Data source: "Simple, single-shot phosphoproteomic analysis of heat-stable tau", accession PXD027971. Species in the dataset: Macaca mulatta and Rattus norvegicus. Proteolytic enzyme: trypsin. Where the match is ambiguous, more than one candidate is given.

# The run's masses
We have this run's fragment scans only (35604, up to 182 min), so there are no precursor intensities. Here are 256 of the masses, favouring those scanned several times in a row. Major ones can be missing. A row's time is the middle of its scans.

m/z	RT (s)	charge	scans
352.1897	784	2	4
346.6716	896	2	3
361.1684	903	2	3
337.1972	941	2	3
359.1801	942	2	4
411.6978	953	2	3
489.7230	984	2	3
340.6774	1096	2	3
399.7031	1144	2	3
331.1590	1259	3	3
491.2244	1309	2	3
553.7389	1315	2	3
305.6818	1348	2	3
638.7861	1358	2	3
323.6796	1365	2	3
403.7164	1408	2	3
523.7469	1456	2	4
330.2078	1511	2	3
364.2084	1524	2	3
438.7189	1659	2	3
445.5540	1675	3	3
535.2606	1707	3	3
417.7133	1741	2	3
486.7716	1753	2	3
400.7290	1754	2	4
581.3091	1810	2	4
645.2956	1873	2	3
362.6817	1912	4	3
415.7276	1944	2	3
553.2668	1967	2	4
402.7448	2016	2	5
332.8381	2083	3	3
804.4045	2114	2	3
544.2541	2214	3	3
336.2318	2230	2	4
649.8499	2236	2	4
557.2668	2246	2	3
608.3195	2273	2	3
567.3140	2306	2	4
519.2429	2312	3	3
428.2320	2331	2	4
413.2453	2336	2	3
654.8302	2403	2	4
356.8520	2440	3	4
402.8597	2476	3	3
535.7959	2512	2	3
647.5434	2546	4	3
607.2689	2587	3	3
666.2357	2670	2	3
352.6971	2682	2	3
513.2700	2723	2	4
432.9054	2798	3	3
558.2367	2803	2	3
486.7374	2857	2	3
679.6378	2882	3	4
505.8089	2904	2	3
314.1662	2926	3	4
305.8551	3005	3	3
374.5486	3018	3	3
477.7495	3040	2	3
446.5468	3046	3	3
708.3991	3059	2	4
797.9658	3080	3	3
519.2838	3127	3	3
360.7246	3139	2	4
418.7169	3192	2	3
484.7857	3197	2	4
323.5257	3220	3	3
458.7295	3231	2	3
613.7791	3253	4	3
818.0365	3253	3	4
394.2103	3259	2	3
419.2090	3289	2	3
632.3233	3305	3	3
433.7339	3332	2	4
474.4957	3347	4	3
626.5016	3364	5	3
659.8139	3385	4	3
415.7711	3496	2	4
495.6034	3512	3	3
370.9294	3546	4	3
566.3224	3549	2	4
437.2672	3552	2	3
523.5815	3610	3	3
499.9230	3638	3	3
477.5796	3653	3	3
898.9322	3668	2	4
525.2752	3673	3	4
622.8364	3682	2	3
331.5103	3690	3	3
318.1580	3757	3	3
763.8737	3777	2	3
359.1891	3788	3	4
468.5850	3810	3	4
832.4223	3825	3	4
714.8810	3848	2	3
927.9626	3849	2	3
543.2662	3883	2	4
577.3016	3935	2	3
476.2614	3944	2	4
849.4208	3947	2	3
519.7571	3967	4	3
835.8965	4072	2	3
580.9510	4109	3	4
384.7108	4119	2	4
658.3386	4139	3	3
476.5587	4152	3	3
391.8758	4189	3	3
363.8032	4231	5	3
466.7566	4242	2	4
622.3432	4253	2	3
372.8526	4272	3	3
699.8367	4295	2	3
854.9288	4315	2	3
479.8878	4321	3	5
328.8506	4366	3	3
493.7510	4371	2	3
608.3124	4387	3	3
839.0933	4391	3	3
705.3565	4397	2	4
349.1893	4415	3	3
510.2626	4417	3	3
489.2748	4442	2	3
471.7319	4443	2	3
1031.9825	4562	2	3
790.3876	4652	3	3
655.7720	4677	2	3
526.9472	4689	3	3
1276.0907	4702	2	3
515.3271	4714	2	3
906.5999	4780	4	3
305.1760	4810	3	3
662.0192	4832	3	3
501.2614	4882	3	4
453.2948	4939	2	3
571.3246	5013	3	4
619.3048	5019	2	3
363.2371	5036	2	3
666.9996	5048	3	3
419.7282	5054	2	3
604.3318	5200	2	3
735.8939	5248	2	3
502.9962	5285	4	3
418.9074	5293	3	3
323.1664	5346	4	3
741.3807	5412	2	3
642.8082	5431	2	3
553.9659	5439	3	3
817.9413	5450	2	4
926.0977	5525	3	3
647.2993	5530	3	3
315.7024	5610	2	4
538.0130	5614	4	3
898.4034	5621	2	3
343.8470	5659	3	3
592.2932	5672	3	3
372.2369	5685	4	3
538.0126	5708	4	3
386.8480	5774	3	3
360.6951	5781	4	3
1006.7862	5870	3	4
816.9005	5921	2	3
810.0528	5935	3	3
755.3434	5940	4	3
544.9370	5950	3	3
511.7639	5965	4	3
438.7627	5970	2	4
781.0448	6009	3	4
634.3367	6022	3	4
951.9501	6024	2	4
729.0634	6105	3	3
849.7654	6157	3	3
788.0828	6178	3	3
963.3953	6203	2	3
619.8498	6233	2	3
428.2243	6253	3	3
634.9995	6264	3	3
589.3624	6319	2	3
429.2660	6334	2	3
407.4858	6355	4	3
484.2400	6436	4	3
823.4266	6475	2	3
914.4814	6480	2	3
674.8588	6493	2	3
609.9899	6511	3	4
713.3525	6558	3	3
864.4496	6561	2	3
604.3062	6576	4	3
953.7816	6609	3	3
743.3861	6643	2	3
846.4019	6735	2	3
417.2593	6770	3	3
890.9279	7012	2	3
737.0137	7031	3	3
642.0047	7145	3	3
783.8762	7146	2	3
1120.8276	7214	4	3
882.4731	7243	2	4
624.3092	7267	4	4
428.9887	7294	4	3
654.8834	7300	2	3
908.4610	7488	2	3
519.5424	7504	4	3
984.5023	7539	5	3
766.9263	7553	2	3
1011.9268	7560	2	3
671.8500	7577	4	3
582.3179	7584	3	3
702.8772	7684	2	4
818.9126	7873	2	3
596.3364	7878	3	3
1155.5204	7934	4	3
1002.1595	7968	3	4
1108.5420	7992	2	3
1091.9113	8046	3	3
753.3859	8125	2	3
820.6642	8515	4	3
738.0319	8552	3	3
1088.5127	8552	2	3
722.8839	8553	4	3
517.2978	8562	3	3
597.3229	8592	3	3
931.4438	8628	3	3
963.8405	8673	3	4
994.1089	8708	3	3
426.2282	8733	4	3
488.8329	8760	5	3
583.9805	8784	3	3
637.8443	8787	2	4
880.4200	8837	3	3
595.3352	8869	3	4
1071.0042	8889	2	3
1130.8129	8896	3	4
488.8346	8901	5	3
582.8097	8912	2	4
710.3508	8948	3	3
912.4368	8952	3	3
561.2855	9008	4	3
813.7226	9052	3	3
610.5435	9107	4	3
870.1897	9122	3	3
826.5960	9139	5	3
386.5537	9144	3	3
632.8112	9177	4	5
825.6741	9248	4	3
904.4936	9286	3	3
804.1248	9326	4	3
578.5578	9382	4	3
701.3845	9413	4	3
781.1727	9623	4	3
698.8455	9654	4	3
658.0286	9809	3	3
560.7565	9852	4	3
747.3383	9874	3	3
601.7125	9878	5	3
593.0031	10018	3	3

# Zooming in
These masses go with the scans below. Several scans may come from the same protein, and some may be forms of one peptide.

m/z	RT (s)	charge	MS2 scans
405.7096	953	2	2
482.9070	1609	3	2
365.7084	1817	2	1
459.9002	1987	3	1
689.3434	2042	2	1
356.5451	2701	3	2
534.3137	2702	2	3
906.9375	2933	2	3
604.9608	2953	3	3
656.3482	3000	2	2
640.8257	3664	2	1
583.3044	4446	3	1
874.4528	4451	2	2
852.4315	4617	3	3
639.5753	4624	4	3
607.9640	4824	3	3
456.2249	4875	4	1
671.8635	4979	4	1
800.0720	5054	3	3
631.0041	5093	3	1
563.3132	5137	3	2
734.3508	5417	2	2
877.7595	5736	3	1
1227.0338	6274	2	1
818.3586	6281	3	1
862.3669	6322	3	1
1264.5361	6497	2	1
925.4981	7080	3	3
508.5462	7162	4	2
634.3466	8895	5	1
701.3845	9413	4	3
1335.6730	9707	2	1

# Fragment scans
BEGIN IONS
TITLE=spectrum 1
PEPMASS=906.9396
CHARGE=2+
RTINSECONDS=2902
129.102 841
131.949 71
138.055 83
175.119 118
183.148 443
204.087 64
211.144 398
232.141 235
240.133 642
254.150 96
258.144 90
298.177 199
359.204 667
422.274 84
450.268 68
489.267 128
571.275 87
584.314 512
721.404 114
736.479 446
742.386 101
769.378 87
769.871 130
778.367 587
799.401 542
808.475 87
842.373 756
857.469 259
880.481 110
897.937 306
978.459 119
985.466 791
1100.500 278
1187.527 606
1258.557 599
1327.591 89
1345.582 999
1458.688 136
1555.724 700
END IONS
Peak annotations: y1 at 175.119, int PL-CO at 183.148, int PL at 211.144, b2-H2O at 240.133, b2 at 258.144, int PLS at 298.177, y3 at 359.204, b4-H2O at 450.268, y5 at 584.314, y7 at 742.386, y16-H2O 2+ at 769.378, y16 2+ at 778.367, y8 at 799.401, precursor-H2O 2+ at 897.937, y10 at 985.466, y11 at 1100.500, y12 at 1187.527, y13 at 1258.557, y14-H2O at 1327.591, y14 at 1345.582, y15 at 1458.688, y16 at 1555.724
Candidates:
1. EKPLSASDGEGGTPQPSR (confident)
From: Bassoon presynaptic cytomatrix protein (BSN, F7G7A7)

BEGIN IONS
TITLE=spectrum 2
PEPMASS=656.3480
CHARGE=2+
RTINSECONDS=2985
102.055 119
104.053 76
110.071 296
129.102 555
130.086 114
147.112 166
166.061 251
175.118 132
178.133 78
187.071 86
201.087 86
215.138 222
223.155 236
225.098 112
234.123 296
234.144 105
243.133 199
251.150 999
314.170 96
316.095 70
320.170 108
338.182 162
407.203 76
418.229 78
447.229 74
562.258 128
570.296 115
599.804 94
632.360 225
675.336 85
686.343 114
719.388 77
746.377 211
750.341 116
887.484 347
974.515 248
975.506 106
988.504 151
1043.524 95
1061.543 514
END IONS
Peak annotations: immonium H at 110.071, y1-H2O at 129.102, y1-NH3 at 130.086, y1 at 147.112, int LT at 215.138, a2 at 223.155, int HS at 225.098, y2 at 234.144, b2 at 251.150, b3-H2O at 320.170, b3 at 338.182, b4-H2O at 407.203, y12 2+ at 599.804, y6 at 632.360, y7 at 719.388, y9 at 887.484, y10 at 974.515, y11-H2O at 1043.524, y11 at 1061.543
Candidates:
1. LHSSPASPSLTSK (confident)
From: Bassoon presynaptic cytomatrix protein (BSN, F7G7A7)

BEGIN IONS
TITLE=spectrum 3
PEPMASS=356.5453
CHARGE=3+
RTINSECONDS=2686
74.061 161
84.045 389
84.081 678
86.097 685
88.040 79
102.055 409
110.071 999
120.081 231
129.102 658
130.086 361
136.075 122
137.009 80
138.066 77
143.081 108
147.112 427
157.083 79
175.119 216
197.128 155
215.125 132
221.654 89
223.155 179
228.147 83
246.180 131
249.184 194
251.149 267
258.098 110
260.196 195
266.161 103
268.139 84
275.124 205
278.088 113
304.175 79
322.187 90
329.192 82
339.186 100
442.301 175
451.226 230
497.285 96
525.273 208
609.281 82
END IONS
Peak annotations: y1 2+ at 74.061, immonium E-H2O at 84.045, immonium K-NH3 at 84.081, immonium E at 102.055, y1-H2O at 129.102, y1-NH3 at 130.086, y1 at 147.112, y4 2+ at 221.654, b2 at 228.147, y2 at 246.180, a3 at 329.192, y4 at 442.301, a5 at 497.285, b5 at 525.273
Candidates:
1. RAEPATPVVK (confident)
From: Bassoon presynaptic cytomatrix protein (BSN, F7G7A7)

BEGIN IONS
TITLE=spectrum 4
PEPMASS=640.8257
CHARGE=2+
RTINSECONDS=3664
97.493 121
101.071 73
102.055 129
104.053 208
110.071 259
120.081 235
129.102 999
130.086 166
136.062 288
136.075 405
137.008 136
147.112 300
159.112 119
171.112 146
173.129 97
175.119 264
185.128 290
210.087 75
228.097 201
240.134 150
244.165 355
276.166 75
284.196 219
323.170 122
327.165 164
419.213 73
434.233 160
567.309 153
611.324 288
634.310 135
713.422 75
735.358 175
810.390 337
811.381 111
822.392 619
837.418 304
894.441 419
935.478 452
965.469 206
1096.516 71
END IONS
Peak annotations: immonium Q at 101.071, immonium E at 102.055, immonium M at 104.053, y1 at 175.119, b2 at 185.128, y8 2+ at 419.213, y6 at 611.324, y8 at 837.418, y9 at 894.441, y10 at 965.469, y11 at 1096.516
Candidates:
1. IAMAGPEGPGQPR (confident)
From: Bassoon presynaptic cytomatrix protein (BSN, F7G7A7)

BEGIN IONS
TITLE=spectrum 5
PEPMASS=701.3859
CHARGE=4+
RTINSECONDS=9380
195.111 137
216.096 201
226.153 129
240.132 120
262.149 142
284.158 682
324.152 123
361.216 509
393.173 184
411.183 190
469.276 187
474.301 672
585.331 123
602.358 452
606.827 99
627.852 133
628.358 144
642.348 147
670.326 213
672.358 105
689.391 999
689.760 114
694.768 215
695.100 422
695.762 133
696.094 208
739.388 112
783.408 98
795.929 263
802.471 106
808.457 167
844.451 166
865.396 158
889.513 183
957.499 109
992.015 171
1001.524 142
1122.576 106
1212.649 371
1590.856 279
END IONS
Peak annotations: int PP at 195.111, int SQ at 216.096, int KP at 226.153, y2 at 262.149, int PPE at 324.152, y3 at 361.216, int PPES at 411.183, b4 at 469.276, y4 at 474.301, y5-NH3 at 585.331, y5 at 602.358, y11 2+ at 606.827, y6-NH3 at 672.358, y6 at 689.391, b13 2+ at 739.388, b14 2+ at 795.929, y7 at 802.471, b7 at 808.457, b15 2+ at 844.451, y8 at 889.513, b17 2+ at 957.499, b18-H2O 2+ at 992.015, y9-NH3 at 1001.524, y11 at 1212.649, b14 at 1590.856
Candidates:
1. KKPDPLEIGYQAHLPPESLSQLVSR (confident)
From: Bassoon presynaptic cytomatrix protein (BSN, F7G7A7)

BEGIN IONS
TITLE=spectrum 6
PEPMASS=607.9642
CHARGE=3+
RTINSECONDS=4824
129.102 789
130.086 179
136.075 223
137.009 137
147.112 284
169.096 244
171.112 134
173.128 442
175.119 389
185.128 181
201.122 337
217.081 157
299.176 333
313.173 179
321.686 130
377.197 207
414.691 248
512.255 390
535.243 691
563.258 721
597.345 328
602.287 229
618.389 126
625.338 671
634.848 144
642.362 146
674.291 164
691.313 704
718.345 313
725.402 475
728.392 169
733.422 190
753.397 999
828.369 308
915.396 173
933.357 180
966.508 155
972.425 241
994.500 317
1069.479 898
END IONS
Peak annotations: int GL at 171.112, y1 at 175.119, b7 2+ at 313.173, y3 at 377.197, y7 2+ at 414.691, b6 at 512.255, y10 2+ at 535.243, y5 at 563.258, a7 at 597.345, precursor-NH3 3+ at 602.287, b7 at 625.338, y6-NH3 at 674.291, y6 at 691.313, a8 at 725.402, b8 at 753.397, y7 at 828.369, a11 at 966.508, y9 at 972.425, b11 at 994.500, y10 at 1069.479
Candidates:
1. SRGPGGLQPGSHQGEMAR (confident)
From: Bassoon presynaptic cytomatrix protein (BSN, F7G7A7)

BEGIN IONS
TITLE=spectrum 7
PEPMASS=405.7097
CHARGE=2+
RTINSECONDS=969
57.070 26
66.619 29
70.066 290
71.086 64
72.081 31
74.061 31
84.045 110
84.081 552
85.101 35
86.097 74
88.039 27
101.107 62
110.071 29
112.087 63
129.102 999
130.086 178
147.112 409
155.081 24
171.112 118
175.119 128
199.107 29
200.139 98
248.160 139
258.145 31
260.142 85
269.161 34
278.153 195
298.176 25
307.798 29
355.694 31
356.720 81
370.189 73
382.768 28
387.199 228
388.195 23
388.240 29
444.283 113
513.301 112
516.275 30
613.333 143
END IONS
Peak annotations: immonium P at 70.066, immonium V at 72.081, immonium T at 74.061, immonium K-NH3 at 84.081, immonium K at 101.107, y1-H2O at 129.102, y1-NH3 at 130.086, y1 at 147.112, b2 at 200.139, y2 at 248.160, b3-H3PO4 at 269.161, int PVT at 298.176, precursor-H3PO4 2+ at 356.720, y6 2+ at 370.189, y4 at 444.283, y5-H3PO4 at 513.301
Candidates:
1. AKS[+79.9663]PVTK (probable)
From: Neurofilament medium polypeptide (NEFM, F6XT64)

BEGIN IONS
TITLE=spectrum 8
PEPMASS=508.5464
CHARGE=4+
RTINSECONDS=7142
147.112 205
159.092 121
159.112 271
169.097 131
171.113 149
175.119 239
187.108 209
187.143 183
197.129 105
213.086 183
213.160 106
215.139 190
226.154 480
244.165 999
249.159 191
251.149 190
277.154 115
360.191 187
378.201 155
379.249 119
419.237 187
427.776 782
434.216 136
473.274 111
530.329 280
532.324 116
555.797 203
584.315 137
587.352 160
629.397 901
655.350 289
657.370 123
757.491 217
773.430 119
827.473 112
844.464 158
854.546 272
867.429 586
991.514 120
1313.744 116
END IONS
Peak annotations: a2 at 159.112, b2-H2O at 169.097, y1 at 175.119, b2 at 187.108, y6 2+ at 379.249, int PAIH at 419.237, y7 2+ at 427.776, y4 at 530.329, int PAIHI at 532.324, y5 at 629.397, y12 2+ at 657.370, y6 at 757.491, y7 at 854.546, y12 at 1313.744
Candidates:
1. VSPAIHITAATDPKVEIIR (probable)
From: Bassoon presynaptic cytomatrix protein (BSN, F7G7A7)

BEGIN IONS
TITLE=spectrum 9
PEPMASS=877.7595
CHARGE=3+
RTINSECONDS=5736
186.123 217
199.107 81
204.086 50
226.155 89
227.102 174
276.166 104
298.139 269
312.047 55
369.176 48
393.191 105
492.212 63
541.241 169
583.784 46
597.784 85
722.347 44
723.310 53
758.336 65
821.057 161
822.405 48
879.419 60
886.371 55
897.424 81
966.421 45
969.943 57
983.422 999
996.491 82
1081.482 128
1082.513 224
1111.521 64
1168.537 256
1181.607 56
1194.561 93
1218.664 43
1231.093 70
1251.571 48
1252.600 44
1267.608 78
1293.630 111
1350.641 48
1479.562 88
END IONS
Peak annotations: int KG at 186.123, int PE-CO at 199.107, int PK at 226.155, int PE at 227.102, int PEA at 298.139, y3 at 393.191, y8 2+ at 492.212, y6 at 723.310, y23 3+ at 821.057, y7 at 886.371, y18 2+ at 969.943, y8 at 983.422, y20 2+ at 1082.513, y9 at 1111.521, y10 at 1168.537, y23 2+ at 1231.093, b13 at 1251.571, y11 at 1267.608
Candidates:
1. AVPEAPKGGEAEDLVGKPYSQDMSR (probable)
From: Bassoon presynaptic cytomatrix protein (BSN, F7G7A7)

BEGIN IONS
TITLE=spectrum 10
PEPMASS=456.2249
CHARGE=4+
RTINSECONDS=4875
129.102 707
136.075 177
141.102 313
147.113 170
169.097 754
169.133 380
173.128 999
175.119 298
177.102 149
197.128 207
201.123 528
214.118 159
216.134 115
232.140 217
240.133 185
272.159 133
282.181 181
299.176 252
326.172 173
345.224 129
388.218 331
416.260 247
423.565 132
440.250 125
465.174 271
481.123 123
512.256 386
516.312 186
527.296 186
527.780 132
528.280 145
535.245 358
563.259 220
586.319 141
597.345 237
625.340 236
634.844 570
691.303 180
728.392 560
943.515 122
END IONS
Same neutral mass as scan 6, at another charge. Shared peaks include that scan's b6, b7, y1, y5 and y10 2+.
Peak annotations: y1 at 175.119, b6 at 512.256, y10 2+ at 535.245, y5 at 563.259, a7 at 597.345, b7 at 625.340
Candidates:
1. SRGPGGLQPGSHQGEMAR (probable)
From: Bassoon presynaptic cytomatrix protein (BSN, F7G7A7)
Likely also present: SLAPALPVESKPDKPSGK [z=4] - y1 at 147.113, b2 at 201.123, b3 at 272.159, y4 at 388.218, b5 at 440.250, y5 at 516.312, y7 at 728.392, y9 at 943.515

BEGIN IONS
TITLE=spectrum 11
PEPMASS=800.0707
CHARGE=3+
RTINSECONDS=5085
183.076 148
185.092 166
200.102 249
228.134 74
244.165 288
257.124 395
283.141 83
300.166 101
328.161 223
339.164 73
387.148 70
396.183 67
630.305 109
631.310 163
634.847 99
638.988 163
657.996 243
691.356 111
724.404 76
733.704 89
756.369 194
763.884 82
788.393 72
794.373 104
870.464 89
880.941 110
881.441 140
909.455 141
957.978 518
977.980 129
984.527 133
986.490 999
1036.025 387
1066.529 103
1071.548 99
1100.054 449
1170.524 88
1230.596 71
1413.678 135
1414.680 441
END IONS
Peak annotations: b2-NH3 at 183.076, b2 at 200.102, int GAV at 228.134, b3 at 257.124, int PQG at 283.141, a4 at 300.166, b4 at 328.161, int EEQ at 387.148, y11 2+ at 634.847, y7 at 724.404, y21 3+ at 733.704, b15 2+ at 756.369, y13 2+ at 763.884, y15 2+ at 880.941, y15 2+ isotope at 881.441, y16 2+ at 909.455, y17 2+ at 957.978, y18-NH3 2+ at 977.980, y9 at 984.527, y18 2+ at 986.490, y19 2+ at 1036.025, y20 2+ at 1071.548, y21 2+ at 1100.054, b14 at 1414.680
Candidates:
1. AQGAVGPGPHEEQRPYPQGLPGR (confident)
From: Bassoon presynaptic cytomatrix protein (BSN, F7G7A7)

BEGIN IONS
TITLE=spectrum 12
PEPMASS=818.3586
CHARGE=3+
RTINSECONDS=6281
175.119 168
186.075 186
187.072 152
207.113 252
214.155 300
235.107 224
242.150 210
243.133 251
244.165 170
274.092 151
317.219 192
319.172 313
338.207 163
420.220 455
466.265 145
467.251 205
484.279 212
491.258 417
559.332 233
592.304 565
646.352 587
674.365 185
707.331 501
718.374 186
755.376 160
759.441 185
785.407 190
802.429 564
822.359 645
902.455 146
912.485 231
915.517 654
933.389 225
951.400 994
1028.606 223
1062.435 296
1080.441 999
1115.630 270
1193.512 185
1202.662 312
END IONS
Peak annotations: y1 at 175.119, a2 at 214.155, b2 at 242.150, int LE at 243.133, y3 at 319.172, b3-NH3 at 338.207, y4 at 420.220, b4-H2O at 466.265, b4-NH3 at 467.251, b4 at 484.279, y5 at 491.258, y6 at 592.304, y7 at 707.331, b7-H2O at 755.376, y8 at 822.359, y9-H2O at 933.389, y9 at 951.400, y10-H2O at 1062.435, y10 at 1080.441
Candidates:
1. QILEMSAEEDNLEEDDTATSGR (confident)
From: Bassoon presynaptic cytomatrix protein (BSN, F7G7A7)

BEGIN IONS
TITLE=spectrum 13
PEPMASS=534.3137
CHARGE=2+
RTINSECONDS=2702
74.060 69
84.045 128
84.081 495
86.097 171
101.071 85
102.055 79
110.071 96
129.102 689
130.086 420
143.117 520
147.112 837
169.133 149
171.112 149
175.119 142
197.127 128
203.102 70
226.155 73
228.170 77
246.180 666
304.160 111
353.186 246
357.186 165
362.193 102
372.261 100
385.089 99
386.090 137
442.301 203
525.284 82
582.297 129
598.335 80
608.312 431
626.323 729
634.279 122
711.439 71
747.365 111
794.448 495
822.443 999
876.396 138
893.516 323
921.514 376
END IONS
The same neutral mass as scan 3, in a different charge state and at about the same time. Recurring here: scan 3's y1, y2 and y4.
Peak annotations: immonium T at 74.060, immonium E-H2O at 84.045, immonium K-NH3 at 84.081, immonium E at 102.055, y1-H2O at 129.102, y1-NH3 at 130.086, y1 at 147.112, int PV-CO at 169.133, int PV at 197.127, y2-H2O at 228.170, y2 at 246.180, b7-H2O 2+ at 353.186, b3 at 357.186, b7 2+ at 362.193, y4 at 442.301, b6-H2O at 608.312, b6 at 626.323, y7 at 711.439, a8 at 794.448, b8 at 822.443, a9 at 893.516, b9 at 921.514
Candidates:
1. RAEPATPVVK (confident)
From: Bassoon presynaptic cytomatrix protein (BSN, F7G7A7)

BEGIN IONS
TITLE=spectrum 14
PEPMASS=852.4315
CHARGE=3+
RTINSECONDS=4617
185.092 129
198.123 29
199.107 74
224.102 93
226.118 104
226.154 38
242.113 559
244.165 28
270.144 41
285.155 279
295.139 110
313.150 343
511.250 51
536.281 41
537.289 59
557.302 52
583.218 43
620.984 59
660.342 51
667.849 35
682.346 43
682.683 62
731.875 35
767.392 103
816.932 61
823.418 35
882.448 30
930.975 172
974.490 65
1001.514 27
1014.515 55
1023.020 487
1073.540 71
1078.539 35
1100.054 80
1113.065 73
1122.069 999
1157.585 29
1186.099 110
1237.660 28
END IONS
Peak annotations: b2 at 185.092, int PT at 199.107, b3-H2O at 224.102, int PGA at 226.118, b3 at 242.113, int APT at 270.144, a4 at 285.155, b4-H2O at 295.139, b4 at 313.150, b6 at 511.250, y5 at 557.302, y12 2+ at 667.849, y13 2+ at 731.875, y14 2+ at 767.392, y15 2+ at 816.932, y24 3+ at 823.418, y16 2+ at 882.448, y17 2+ at 930.975, y18 2+ at 974.490, y19 2+ at 1023.020, y20 2+ at 1073.540, y21-H2O 2+ at 1113.065, y21 2+ at 1122.069, y22 2+ at 1157.585, y23 2+ at 1186.099
Candidates:
1. SPGAPTPSPMVAQGTQTPHRPSTPR (confident)
From: Bassoon presynaptic cytomatrix protein (BSN, F7G7A7)

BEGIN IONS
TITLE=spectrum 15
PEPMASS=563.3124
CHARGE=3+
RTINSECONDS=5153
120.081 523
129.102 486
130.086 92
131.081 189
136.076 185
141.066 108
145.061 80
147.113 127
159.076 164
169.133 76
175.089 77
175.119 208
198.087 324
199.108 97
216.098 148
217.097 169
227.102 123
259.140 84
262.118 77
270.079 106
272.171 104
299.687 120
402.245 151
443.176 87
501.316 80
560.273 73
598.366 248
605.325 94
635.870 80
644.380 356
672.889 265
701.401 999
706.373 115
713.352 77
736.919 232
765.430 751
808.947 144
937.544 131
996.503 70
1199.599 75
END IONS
Peak annotations: a2 at 131.081, b2-H2O at 141.066, int SG at 145.061, b2 at 159.076, y1 at 175.119, b3-H2O at 198.087, int PE-CO at 199.108, b3 at 216.098, int PE at 227.102, y6 2+ at 299.687, y4 at 402.245, y5 at 501.316, y6 at 598.366, y12-NH3 2+ at 635.870, y12 2+ at 644.380, y13 2+ at 672.889, y14 2+ at 701.401, y15 2+ at 736.919, y16 2+ at 765.430, y17 2+ at 808.947, y9 at 937.544
Candidates:
1. ASGAGGPPRPEIPVGAVR (confident)
From: Bassoon presynaptic cytomatrix protein (BSN, F7G7A7)

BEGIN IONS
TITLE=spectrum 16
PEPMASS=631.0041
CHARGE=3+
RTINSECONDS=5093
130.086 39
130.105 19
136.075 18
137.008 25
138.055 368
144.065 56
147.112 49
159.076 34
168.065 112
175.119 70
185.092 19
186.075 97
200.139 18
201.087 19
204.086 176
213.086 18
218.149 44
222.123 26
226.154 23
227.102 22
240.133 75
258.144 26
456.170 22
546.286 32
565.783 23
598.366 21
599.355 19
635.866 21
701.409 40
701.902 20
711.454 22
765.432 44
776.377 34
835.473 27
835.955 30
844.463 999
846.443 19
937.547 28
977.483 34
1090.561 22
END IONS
Peak annotations: no ion series assigned
Candidates: no reliable match

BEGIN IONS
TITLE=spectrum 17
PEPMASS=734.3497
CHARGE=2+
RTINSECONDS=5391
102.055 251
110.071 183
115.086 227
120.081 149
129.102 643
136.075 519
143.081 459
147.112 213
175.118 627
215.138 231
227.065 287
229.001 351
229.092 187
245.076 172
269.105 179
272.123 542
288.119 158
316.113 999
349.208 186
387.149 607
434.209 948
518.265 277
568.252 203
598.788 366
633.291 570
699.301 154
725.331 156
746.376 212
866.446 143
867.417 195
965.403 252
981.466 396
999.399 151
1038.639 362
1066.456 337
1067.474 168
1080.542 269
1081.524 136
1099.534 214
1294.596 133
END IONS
Peak annotations: immonium E at 102.055, a2 at 115.086, immonium F at 120.081, b2 at 143.081, y1 at 175.118, b3 at 272.123, y6 2+ at 434.209, y9 2+ at 598.788, y6 at 867.417, y7-NH3 at 965.403, y8-NH3 at 1066.456
Candidates:
1. AAELTDEEFMRR (probable)
From: Bassoon presynaptic cytomatrix protein (BSN, F7G7A7)

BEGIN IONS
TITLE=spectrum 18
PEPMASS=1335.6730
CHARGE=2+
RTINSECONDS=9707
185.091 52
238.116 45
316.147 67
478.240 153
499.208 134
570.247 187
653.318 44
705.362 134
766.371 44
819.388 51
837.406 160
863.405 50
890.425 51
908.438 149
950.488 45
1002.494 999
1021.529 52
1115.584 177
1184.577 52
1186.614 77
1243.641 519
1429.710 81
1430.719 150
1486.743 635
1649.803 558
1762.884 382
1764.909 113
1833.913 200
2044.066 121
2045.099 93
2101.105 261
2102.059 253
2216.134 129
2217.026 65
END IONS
Peak annotations: int PS at 185.091, b3-H2O at 238.116, y4 at 478.240, int PSAGAD at 499.208, b7 at 570.247, y6 at 705.362, b10-H2O at 819.388, b10 at 837.406, b11-H2O at 890.425, b11 at 908.438, y9 at 1002.494, b12 at 1021.529, y10 at 1115.584, b13 at 1184.577, y11 at 1186.614, y12 at 1243.641, y13 at 1429.710, y14 at 1486.743, y15 at 1649.803, y16 at 1762.884, y17 at 1833.913, y19 at 2044.066, y20 at 2101.105, y21 at 2216.134
Candidates:
1. APSAGADGPLALYGWGALPAENISLCR (confident)
From: Bassoon presynaptic cytomatrix protein (BSN, F7G7A7)

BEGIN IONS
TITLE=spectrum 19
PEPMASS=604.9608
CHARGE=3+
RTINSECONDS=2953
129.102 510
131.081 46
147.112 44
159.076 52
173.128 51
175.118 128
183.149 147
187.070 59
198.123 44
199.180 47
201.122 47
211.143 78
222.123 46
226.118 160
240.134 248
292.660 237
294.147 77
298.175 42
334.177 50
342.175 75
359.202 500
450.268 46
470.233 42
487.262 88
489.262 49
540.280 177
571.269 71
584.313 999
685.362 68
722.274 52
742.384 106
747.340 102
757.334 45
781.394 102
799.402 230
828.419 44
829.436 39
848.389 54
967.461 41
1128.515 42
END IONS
The same neutral mass as scan 1, in a different charge state. Recurring here: scan 1's y1, y3, y5, y7 and y8.
Peak annotations: int SA-CO at 131.081, int SA at 159.076, int LS-CO at 173.128, y1 at 175.118, int PL-CO at 183.149, int GE at 187.070, int PQ-CO at 198.123, int LS at 201.122, int PL at 211.143, int PQ at 226.118, b2-H2O at 240.134, y5 2+ at 292.660, int PLS at 298.175, y6-H2O 2+ at 334.177, y3-NH3 at 342.175, y3 at 359.202, b4-H2O at 450.268, y4-NH3 at 470.233, y4 at 487.262, int PLSASD at 571.269, y5 at 584.313, y6 at 685.362, y7 at 742.384, y8-H2O at 781.394, y8 at 799.402, y10-H2O at 967.461, b12 at 1128.515
Candidates:
1. EKPLSASDGEGGTPQPSR (probable)
From: Bassoon presynaptic cytomatrix protein (BSN, F7G7A7)

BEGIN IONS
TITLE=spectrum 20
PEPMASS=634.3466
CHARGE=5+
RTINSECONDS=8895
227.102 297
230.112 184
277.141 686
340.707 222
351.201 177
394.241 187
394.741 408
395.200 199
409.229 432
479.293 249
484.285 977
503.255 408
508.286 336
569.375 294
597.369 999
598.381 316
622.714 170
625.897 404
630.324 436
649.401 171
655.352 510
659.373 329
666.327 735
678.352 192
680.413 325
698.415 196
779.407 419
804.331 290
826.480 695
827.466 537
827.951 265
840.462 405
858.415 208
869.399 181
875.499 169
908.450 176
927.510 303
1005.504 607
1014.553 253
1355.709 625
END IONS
Peak annotations: int PE at 227.102, int TQ at 230.112, b6-H2O 2+ at 340.707, int PGPV at 351.201, y3 at 409.229, b4 at 484.285, y9 2+ at 503.255, a5 at 569.375, b5 at 597.369, y6 at 666.327, y13 2+ at 678.352, b6-H2O at 680.413, b6 at 698.415, y7 at 779.407, b7 at 826.480, y8 at 908.450, y18 2+ at 927.510, y9 at 1005.504, y13 at 1355.709
Candidates:
1. RDVLITQMGTAQSIGLKPGPVPELGAEPHR (probable)
From: Bassoon presynaptic cytomatrix protein (BSN, F7G7A7)

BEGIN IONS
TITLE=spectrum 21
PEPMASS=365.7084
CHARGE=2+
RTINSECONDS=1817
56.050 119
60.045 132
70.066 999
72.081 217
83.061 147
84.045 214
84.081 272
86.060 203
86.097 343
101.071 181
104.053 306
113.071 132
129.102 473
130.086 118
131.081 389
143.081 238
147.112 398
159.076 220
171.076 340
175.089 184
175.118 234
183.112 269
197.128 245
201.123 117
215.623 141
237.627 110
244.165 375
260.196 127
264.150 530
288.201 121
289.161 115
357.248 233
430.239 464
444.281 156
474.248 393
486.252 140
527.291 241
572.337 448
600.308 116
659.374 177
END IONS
Peak annotations: immonium S at 60.045, immonium P at 70.066, immonium K-NH3 at 84.081, immonium L/I at 86.097, y1-H2O at 129.102, y1-NH3 at 130.086, a2 at 131.081, y1 at 147.112, b2 at 159.076, y2 at 260.196, y3 at 357.248, y4 at 444.281, y6 at 572.337, y7 at 659.374
Candidates:
1. ASGASPLK (confident)
From: Bassoon presynaptic cytomatrix protein (BSN, F7G7A7)

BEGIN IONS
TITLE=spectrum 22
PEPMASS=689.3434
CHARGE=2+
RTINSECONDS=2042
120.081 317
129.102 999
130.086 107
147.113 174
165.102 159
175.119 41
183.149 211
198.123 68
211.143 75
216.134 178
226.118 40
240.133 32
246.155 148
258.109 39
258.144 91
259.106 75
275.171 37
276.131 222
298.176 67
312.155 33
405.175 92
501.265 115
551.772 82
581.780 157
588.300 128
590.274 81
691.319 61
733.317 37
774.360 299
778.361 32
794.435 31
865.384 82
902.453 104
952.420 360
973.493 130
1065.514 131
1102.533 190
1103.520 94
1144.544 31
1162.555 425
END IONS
Peak annotations: y1-H2O at 129.102, y1-NH3 at 130.086, y1 at 147.113, b2-H2O at 198.123, b2 at 216.134, y2-NH3 at 258.144, y2 at 275.171, int PLS at 298.176, y11 2+ at 581.780, y5 at 590.274, y6 at 691.319, y7 at 778.361, y8 at 865.384, y9 at 952.420, y10 at 1065.514, b11 at 1103.520, y11-H2O at 1144.544, y11 at 1162.555
Candidates:
1. SKPLSSSTGEEQK (confident)
From: Bassoon presynaptic cytomatrix protein (BSN, F7G7A7)

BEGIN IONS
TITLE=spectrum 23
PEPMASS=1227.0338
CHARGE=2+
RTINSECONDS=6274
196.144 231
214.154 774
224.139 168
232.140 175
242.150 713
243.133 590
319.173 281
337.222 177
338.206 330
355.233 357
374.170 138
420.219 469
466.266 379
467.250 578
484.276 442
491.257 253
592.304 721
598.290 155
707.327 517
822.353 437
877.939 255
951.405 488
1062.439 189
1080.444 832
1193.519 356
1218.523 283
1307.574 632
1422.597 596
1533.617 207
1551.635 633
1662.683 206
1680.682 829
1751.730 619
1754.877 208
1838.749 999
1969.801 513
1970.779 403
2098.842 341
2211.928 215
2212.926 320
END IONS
Same neutral mass as scan 12, in a different charge state and at about the same time. Recurring here: scan 12's y3, y4, y5, y6, y7, y8, y9 and y10.
Peak annotations: a2 at 214.154, b2-H2O at 224.139, y2 at 232.140, b2 at 242.150, int LE at 243.133, y3 at 319.173, b3-H2O at 337.222, b3-NH3 at 338.206, b3 at 355.233, y4 at 420.219, b4-H2O at 466.266, b4-NH3 at 467.250, b4 at 484.276, y5 at 491.257, y6 at 592.304, b5-NH3 at 598.290, y7 at 707.327, y8 at 822.353, y9 at 951.405, y10-H2O at 1062.439, y10 at 1080.444, y11 at 1193.519, precursor-NH3 2+ at 1218.523, y12 at 1307.574, y13 at 1422.597, y14-H2O at 1533.617, y14 at 1551.635, y15-H2O at 1662.683, y15 at 1680.682, y16 at 1751.730, y17 at 1838.749, y18 at 1969.801, y19 at 2098.842, y20 at 2211.928, y20 isotope at 2212.926
Candidates:
1. QILEMSAEEDNLEEDDTATSGR (confident)
From: Bassoon presynaptic cytomatrix protein (BSN, F7G7A7)

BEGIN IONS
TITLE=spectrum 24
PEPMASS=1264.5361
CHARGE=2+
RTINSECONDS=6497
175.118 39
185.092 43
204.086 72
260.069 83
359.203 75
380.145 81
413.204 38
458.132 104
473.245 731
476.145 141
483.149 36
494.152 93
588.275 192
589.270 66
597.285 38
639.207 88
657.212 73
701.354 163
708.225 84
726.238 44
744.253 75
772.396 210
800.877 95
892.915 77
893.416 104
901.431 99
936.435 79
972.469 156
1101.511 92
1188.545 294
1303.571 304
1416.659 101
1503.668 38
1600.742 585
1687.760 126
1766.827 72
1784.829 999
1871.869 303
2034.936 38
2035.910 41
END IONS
Peak annotations: y1 at 175.118, int SP at 185.092, b3-H2O at 260.069, y3 at 359.203, int SEY at 380.145, int PSLD at 413.204, y5 at 473.245, b5-H2O at 476.145, int CSEY at 483.149, b5 at 494.152, y6 at 588.275, int PSPSLD at 597.285, b6-H2O at 639.207, b6 at 657.212, y7 at 701.354, b7-H2O at 726.238, b7 at 744.253, y8 at 772.396, y16 2+ at 800.877, y18 2+ at 892.915, y18 2+ isotope at 893.416, y9 at 901.431, y19 2+ at 936.435, y10 at 972.469, y11 at 1101.511, y12 at 1188.545, y13 at 1303.571, y14 at 1416.659, y15 at 1503.668, y16 at 1600.742, y17 at 1687.760, y18-H2O at 1766.827, y18 at 1784.829, y19 at 1871.869, y20 at 2034.936
Candidates:
1. SSCSEYSPSPSLDSEAEALDGGPSR (confident)
From: Bassoon presynaptic cytomatrix protein (BSN, F7G7A7)

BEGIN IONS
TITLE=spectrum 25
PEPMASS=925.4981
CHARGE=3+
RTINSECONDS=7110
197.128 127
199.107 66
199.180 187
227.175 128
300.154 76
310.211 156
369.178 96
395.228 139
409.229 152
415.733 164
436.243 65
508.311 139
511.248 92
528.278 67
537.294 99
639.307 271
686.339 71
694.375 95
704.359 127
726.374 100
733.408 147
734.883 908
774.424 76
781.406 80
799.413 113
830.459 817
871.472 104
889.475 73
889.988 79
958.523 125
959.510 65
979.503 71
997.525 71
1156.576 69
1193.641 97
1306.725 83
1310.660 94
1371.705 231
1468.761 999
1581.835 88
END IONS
Peak annotations: int PV at 197.128, int PT at 199.107, a2 at 199.180, b2 at 227.175, int LEG at 300.154, int PVL at 310.211, b4-H2O at 395.228, y3 at 409.229, y8 2+ at 415.733, int PTPVL at 508.311, int PPTSQ at 511.248, y5 at 537.294, int PPTSQQ at 639.307, y14-NH3 2+ at 726.374, y7 at 733.408, y14 2+ at 734.883, b8-H2O at 781.406, b8 at 799.413, y8 at 830.459, y17 2+ at 889.475, y9 at 958.523, b10-H2O at 979.503, b10 at 997.525, y11-NH3 at 1156.576, b12 at 1193.641, b13 at 1306.725, y13 at 1371.705, y14 at 1468.761, y15 at 1581.835
Candidates:
1. LLEGSLGEPTPVLPPTSQQPPVGAPHR (probable)
From: Bassoon presynaptic cytomatrix protein (BSN, F7G7A7)

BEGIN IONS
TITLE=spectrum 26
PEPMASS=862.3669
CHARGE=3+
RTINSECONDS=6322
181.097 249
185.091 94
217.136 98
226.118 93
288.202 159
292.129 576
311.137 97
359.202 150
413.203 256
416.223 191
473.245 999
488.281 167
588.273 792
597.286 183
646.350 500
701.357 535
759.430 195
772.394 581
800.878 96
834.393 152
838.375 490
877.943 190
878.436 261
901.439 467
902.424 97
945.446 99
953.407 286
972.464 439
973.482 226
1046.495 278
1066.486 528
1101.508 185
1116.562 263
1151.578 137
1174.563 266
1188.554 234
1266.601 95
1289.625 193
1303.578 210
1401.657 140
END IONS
Against scan 24, this peptide measures about 57.02 Da heavier. The peaks in common include that scan's y7, y8, y9, y10, y11, y12, y13 and y16 2+.
Peak annotations: int SP at 185.091, y3 at 359.202, int PSLD at 413.203, y4 at 416.223, y5 at 473.245, y6 at 588.273, int PSPSLD at 597.286, y7 at 701.357, y8 at 772.394, y16 2+ at 800.878, y9 at 901.439, y10 at 972.464, y11 at 1101.508, y12 at 1188.554, y13 at 1303.578
Candidates:
1. SSC[+57.0215]SEYSPSPSLDSEAEALDGGPSR (confident)
From: Bassoon presynaptic cytomatrix protein (BSN, F7G7A7)

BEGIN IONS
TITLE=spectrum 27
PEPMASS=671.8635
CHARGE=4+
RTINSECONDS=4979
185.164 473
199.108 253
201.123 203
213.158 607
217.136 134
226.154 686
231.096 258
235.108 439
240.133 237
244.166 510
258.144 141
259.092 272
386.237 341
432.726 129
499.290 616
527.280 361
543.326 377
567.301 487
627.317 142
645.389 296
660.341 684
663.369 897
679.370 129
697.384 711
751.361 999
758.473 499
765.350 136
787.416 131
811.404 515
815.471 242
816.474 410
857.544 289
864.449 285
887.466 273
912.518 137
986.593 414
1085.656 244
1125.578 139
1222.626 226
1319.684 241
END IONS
Peak annotations: y2-H2O at 226.154, int TGV-H2O at 240.133, y2 at 244.166, int TGV at 258.144, b4 at 386.237, y5 at 499.290, int PTKAE at 527.280, y13 2+ at 660.341, y7-H2O at 679.370, y7 at 697.384, b9 at 912.518, y11 at 1125.578, y12 at 1222.626, y13 at 1319.684
Candidates:
1. KTGVPTKAEPMPKPPPETTPTPGTPK (probable)
From: Bassoon presynaptic cytomatrix protein (BSN, F7G7A7)
Likely also present: EEVEVLKEQIK [z=2] - b2 at 259.092, y5 at 645.389, y6 at 758.473, y7 at 857.544, y8 at 986.593, y9 at 1085.656

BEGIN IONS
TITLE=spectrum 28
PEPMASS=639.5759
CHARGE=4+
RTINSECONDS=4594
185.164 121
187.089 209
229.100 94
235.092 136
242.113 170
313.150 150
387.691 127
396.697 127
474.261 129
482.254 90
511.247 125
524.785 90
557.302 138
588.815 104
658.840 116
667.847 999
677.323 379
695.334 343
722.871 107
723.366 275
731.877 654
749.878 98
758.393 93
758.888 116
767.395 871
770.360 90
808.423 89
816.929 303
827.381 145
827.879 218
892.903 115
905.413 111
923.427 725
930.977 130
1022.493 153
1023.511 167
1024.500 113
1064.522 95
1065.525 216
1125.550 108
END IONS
Same neutral mass as scan 14, in a different charge state and at about the same time. The peaks in common include scan 14's b4, b6, y5, y12 2+, y13 2+, y14 2+, y15 2+ and y17 2+.
Peak annotations: int PM at 229.100, b3 at 242.113, b4 at 313.150, y8 2+ at 474.261, b6 at 511.247, y9 2+ at 524.785, y5 at 557.302, y10 2+ at 588.815, y12-H2O 2+ at 658.840, y12 2+ at 667.847, b8-H2O at 677.323, b8 at 695.334, y13-H2O 2+ at 722.871, y13-NH3 2+ at 723.366, y13 2+ at 731.877, y14-H2O 2+ at 758.393, y14-NH3 2+ at 758.888, y14 2+ at 767.395, y15-NH3 2+ at 808.423, y15 2+ at 816.929, b10-H2O at 905.413, b10 at 923.427, y17 2+ at 930.977, b11 at 1022.493
Candidates:
1. SPGAPTPSPMVAQGTQTPHRPSTPR (probable)
From: Bassoon presynaptic cytomatrix protein (BSN, F7G7A7)

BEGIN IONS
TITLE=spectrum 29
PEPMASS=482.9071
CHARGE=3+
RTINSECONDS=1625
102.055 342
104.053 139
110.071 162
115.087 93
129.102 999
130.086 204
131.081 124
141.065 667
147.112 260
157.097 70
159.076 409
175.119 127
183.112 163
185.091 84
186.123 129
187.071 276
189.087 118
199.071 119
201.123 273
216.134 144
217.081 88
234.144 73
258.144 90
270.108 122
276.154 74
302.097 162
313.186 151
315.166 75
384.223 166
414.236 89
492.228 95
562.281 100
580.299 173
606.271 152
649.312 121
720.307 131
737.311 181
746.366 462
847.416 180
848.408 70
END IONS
Peak annotations: immonium E at 102.055, y1-H2O at 129.102, y1-NH3 at 130.086, a2 at 131.081, b2-H2O at 141.065, y1 at 147.112, b2 at 159.076, y2-H2O at 258.144, b3-H2O at 270.108, y2 at 276.154, int PSK at 313.186, int PSKT at 414.236, y5 at 562.281, y11 2+ at 580.299, y6 at 649.312, y7 at 746.366, y8 at 847.416
Candidates:
1. ASEPSKTPSSAQEK (confident)
From: Bassoon presynaptic cytomatrix protein (BSN, F7G7A7)

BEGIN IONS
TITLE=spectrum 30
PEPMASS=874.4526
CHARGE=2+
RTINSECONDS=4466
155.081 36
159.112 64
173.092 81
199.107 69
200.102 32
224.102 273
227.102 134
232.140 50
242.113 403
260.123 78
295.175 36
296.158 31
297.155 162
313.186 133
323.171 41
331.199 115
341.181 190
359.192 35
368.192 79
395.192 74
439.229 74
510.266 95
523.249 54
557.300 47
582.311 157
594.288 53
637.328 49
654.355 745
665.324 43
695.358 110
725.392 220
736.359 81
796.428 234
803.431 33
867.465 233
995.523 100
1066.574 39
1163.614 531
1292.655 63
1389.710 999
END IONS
Peak annotations: b2-H2O at 155.081, b2 at 173.092, int PE-CO at 199.107, int AQ at 200.102, int PE at 227.102, y2 at 232.140, b3-H2O at 242.113, b3 at 260.123, int PAQ at 297.155, a4 at 331.199, b4-H2O at 341.181, b4 at 359.192, int PAQA at 368.192, int PEPA at 395.192, int PAQAA at 439.229, int PAQAAA at 510.266, int PEPAQ at 523.249, y5 at 557.300, y12 2+ at 582.311, int PEPAQA at 594.288, y6-NH3 at 637.328, y6 at 654.355, y14 2+ at 695.358, y7 at 725.392, y8 at 796.428, y9 at 867.465, y10 at 995.523, y12 at 1163.614, y13 at 1292.655, y14 at 1389.710
Candidates:
1. ATSVPEPAQAAAPPEVGR (confident)
From: Bassoon presynaptic cytomatrix protein (BSN, F7G7A7)

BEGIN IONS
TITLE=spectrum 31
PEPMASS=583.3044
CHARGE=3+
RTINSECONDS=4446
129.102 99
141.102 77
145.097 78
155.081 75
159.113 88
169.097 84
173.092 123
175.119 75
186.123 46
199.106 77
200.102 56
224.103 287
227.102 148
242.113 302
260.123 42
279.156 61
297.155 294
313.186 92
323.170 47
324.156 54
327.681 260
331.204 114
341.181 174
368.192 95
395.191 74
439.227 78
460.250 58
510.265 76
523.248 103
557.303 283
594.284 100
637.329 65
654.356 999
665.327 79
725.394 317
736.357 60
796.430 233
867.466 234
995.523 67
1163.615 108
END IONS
The same neutral mass as scan 30, in a different charge state and at about the same time. Shared peaks include scan 30's b3, y5, y6, y7, y8, y9, y10 and y12.
Peak annotations: int PA-CO at 141.102, a2 at 145.097, b2-H2O at 155.081, int PA at 169.097, b2 at 173.092, y1 at 175.119, int PE-CO at 199.106, int AQ at 200.102, int PE at 227.102, b3-H2O at 242.113, b3 at 260.123, y5 2+ at 279.156, int PAQ at 297.155, int PEP at 324.156, y6 2+ at 327.681, y3 at 331.204, b4-H2O at 341.181, int PAQA at 368.192, int PEPA at 395.191, int PAQAA at 439.227, y4 at 460.250, int PAQAAA at 510.265, int PEPAQ at 523.248, y5 at 557.303, int PEPAQA at 594.284, y6-NH3 at 637.329, y6 at 654.356, y7 at 725.394, y8 at 796.430, y9 at 867.466, y10 at 995.523, y12 at 1163.615
Candidates:
1. ATSVPEPAQAAAPPEVGR (confident)
From: Bassoon presynaptic cytomatrix protein (BSN, F7G7A7)

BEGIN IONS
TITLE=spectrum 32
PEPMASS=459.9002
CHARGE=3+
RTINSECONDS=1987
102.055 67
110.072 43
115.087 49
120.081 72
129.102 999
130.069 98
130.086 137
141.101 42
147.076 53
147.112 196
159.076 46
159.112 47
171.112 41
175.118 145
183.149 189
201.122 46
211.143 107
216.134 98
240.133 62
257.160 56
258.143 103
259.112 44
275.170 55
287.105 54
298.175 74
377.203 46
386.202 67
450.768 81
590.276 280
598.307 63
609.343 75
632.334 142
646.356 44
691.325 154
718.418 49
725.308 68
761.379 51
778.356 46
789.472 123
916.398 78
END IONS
Same neutral mass as scan 22, in a different charge state. Shared peaks include scan 22's b2, y1, y2, y5, y6 and y7.
Peak annotations: immonium E at 102.055, y1-H2O at 129.102, y1-NH3 at 130.086, y1 at 147.112, b2 at 216.134, y2-H2O at 257.160, y2-NH3 at 258.143, y2 at 275.170, int PLS at 298.175, y3-H2O at 386.202, y5 at 590.276, y6 at 691.325, y7 at 778.356
Candidates:
1. SKPLSSSTGEEQK (confident)
From: Bassoon presynaptic cytomatrix protein (BSN, F7G7A7)

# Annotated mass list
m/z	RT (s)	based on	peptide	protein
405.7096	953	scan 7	AKS[+79.9663]PVTK	NEFM
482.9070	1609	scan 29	ASEPSKTPSSAQEK	BSN
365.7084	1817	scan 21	ASGASPLK	BSN
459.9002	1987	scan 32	SKPLSSSTGEEQK	BSN
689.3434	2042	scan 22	SKPLSSSTGEEQK	BSN
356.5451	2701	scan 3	RAEPATPVVK	BSN
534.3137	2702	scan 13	RAEPATPVVK	BSN
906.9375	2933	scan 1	EKPLSASDGEGGTPQPSR	BSN
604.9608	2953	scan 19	EKPLSASDGEGGTPQPSR	BSN
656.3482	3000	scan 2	LHSSPASPSLTSK	BSN
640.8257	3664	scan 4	IAMAGPEGPGQPR	BSN
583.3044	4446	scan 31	ATSVPEPAQAAAPPEVGR	BSN
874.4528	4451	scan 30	ATSVPEPAQAAAPPEVGR	BSN
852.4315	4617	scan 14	SPGAPTPSPMVAQGTQTPHRPSTPR	BSN
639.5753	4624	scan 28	SPGAPTPSPMVAQGTQTPHRPSTPR	BSN
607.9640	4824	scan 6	SRGPGGLQPGSHQGEMAR	BSN
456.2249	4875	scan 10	SRGPGGLQPGSHQGEMAR	BSN
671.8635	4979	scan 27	KTGVPTKAEPMPKPPPETTPTPGTPK	BSN
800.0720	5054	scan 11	AQGAVGPGPHEEQRPYPQGLPGR	BSN
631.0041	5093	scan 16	unlabelled	-
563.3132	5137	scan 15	ASGAGGPPRPEIPVGAVR	BSN
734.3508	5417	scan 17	AAELTDEEFMRR	BSN
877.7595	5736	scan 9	AVPEAPKGGEAEDLVGKPYSQDMSR	BSN
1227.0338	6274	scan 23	QILEMSAEEDNLEEDDTATSGR	BSN
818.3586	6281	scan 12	QILEMSAEEDNLEEDDTATSGR	BSN
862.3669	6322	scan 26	SSC[+57.0215]SEYSPSPSLDSEAEALDGGPSR	BSN
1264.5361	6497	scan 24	SSCSEYSPSPSLDSEAEALDGGPSR	BSN
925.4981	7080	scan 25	LLEGSLGEPTPVLPPTSQQPPVGAPHR	BSN
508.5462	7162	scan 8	VSPAIHITAATDPKVEIIR	BSN
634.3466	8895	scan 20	RDVLITQMGTAQSIGLKPGPVPELGAEPHR	BSN
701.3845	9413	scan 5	KKPDPLEIGYQAHLPPESLSQLVSR	BSN
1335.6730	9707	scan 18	APSAGADGPLALYGWGALPAENISLCR	BSN

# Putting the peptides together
- Scans 1, 2, 3, 4, 5, 6, 8, 9, 10, 11, 12, 13, 14, 15, 17, 18, 19, 20, 21, 22, 23, 24, 25, 26, 27, 28, 29, 30, 31 and 32: 22 peptides of Bassoon presynaptic cytomatrix protein (BSN, F7G7A7). These scans cover residues 45-80, 299-333, 374-413, 420-454, 526-538, 614-647, 901-925, 1136-1148, 1231-1248, 1300-1324, 1398-1424, 1596-1625, 1739-1761, 2072-2089, 2293-2305, 2466-2484 and 2543-2567 of its 3722 residues.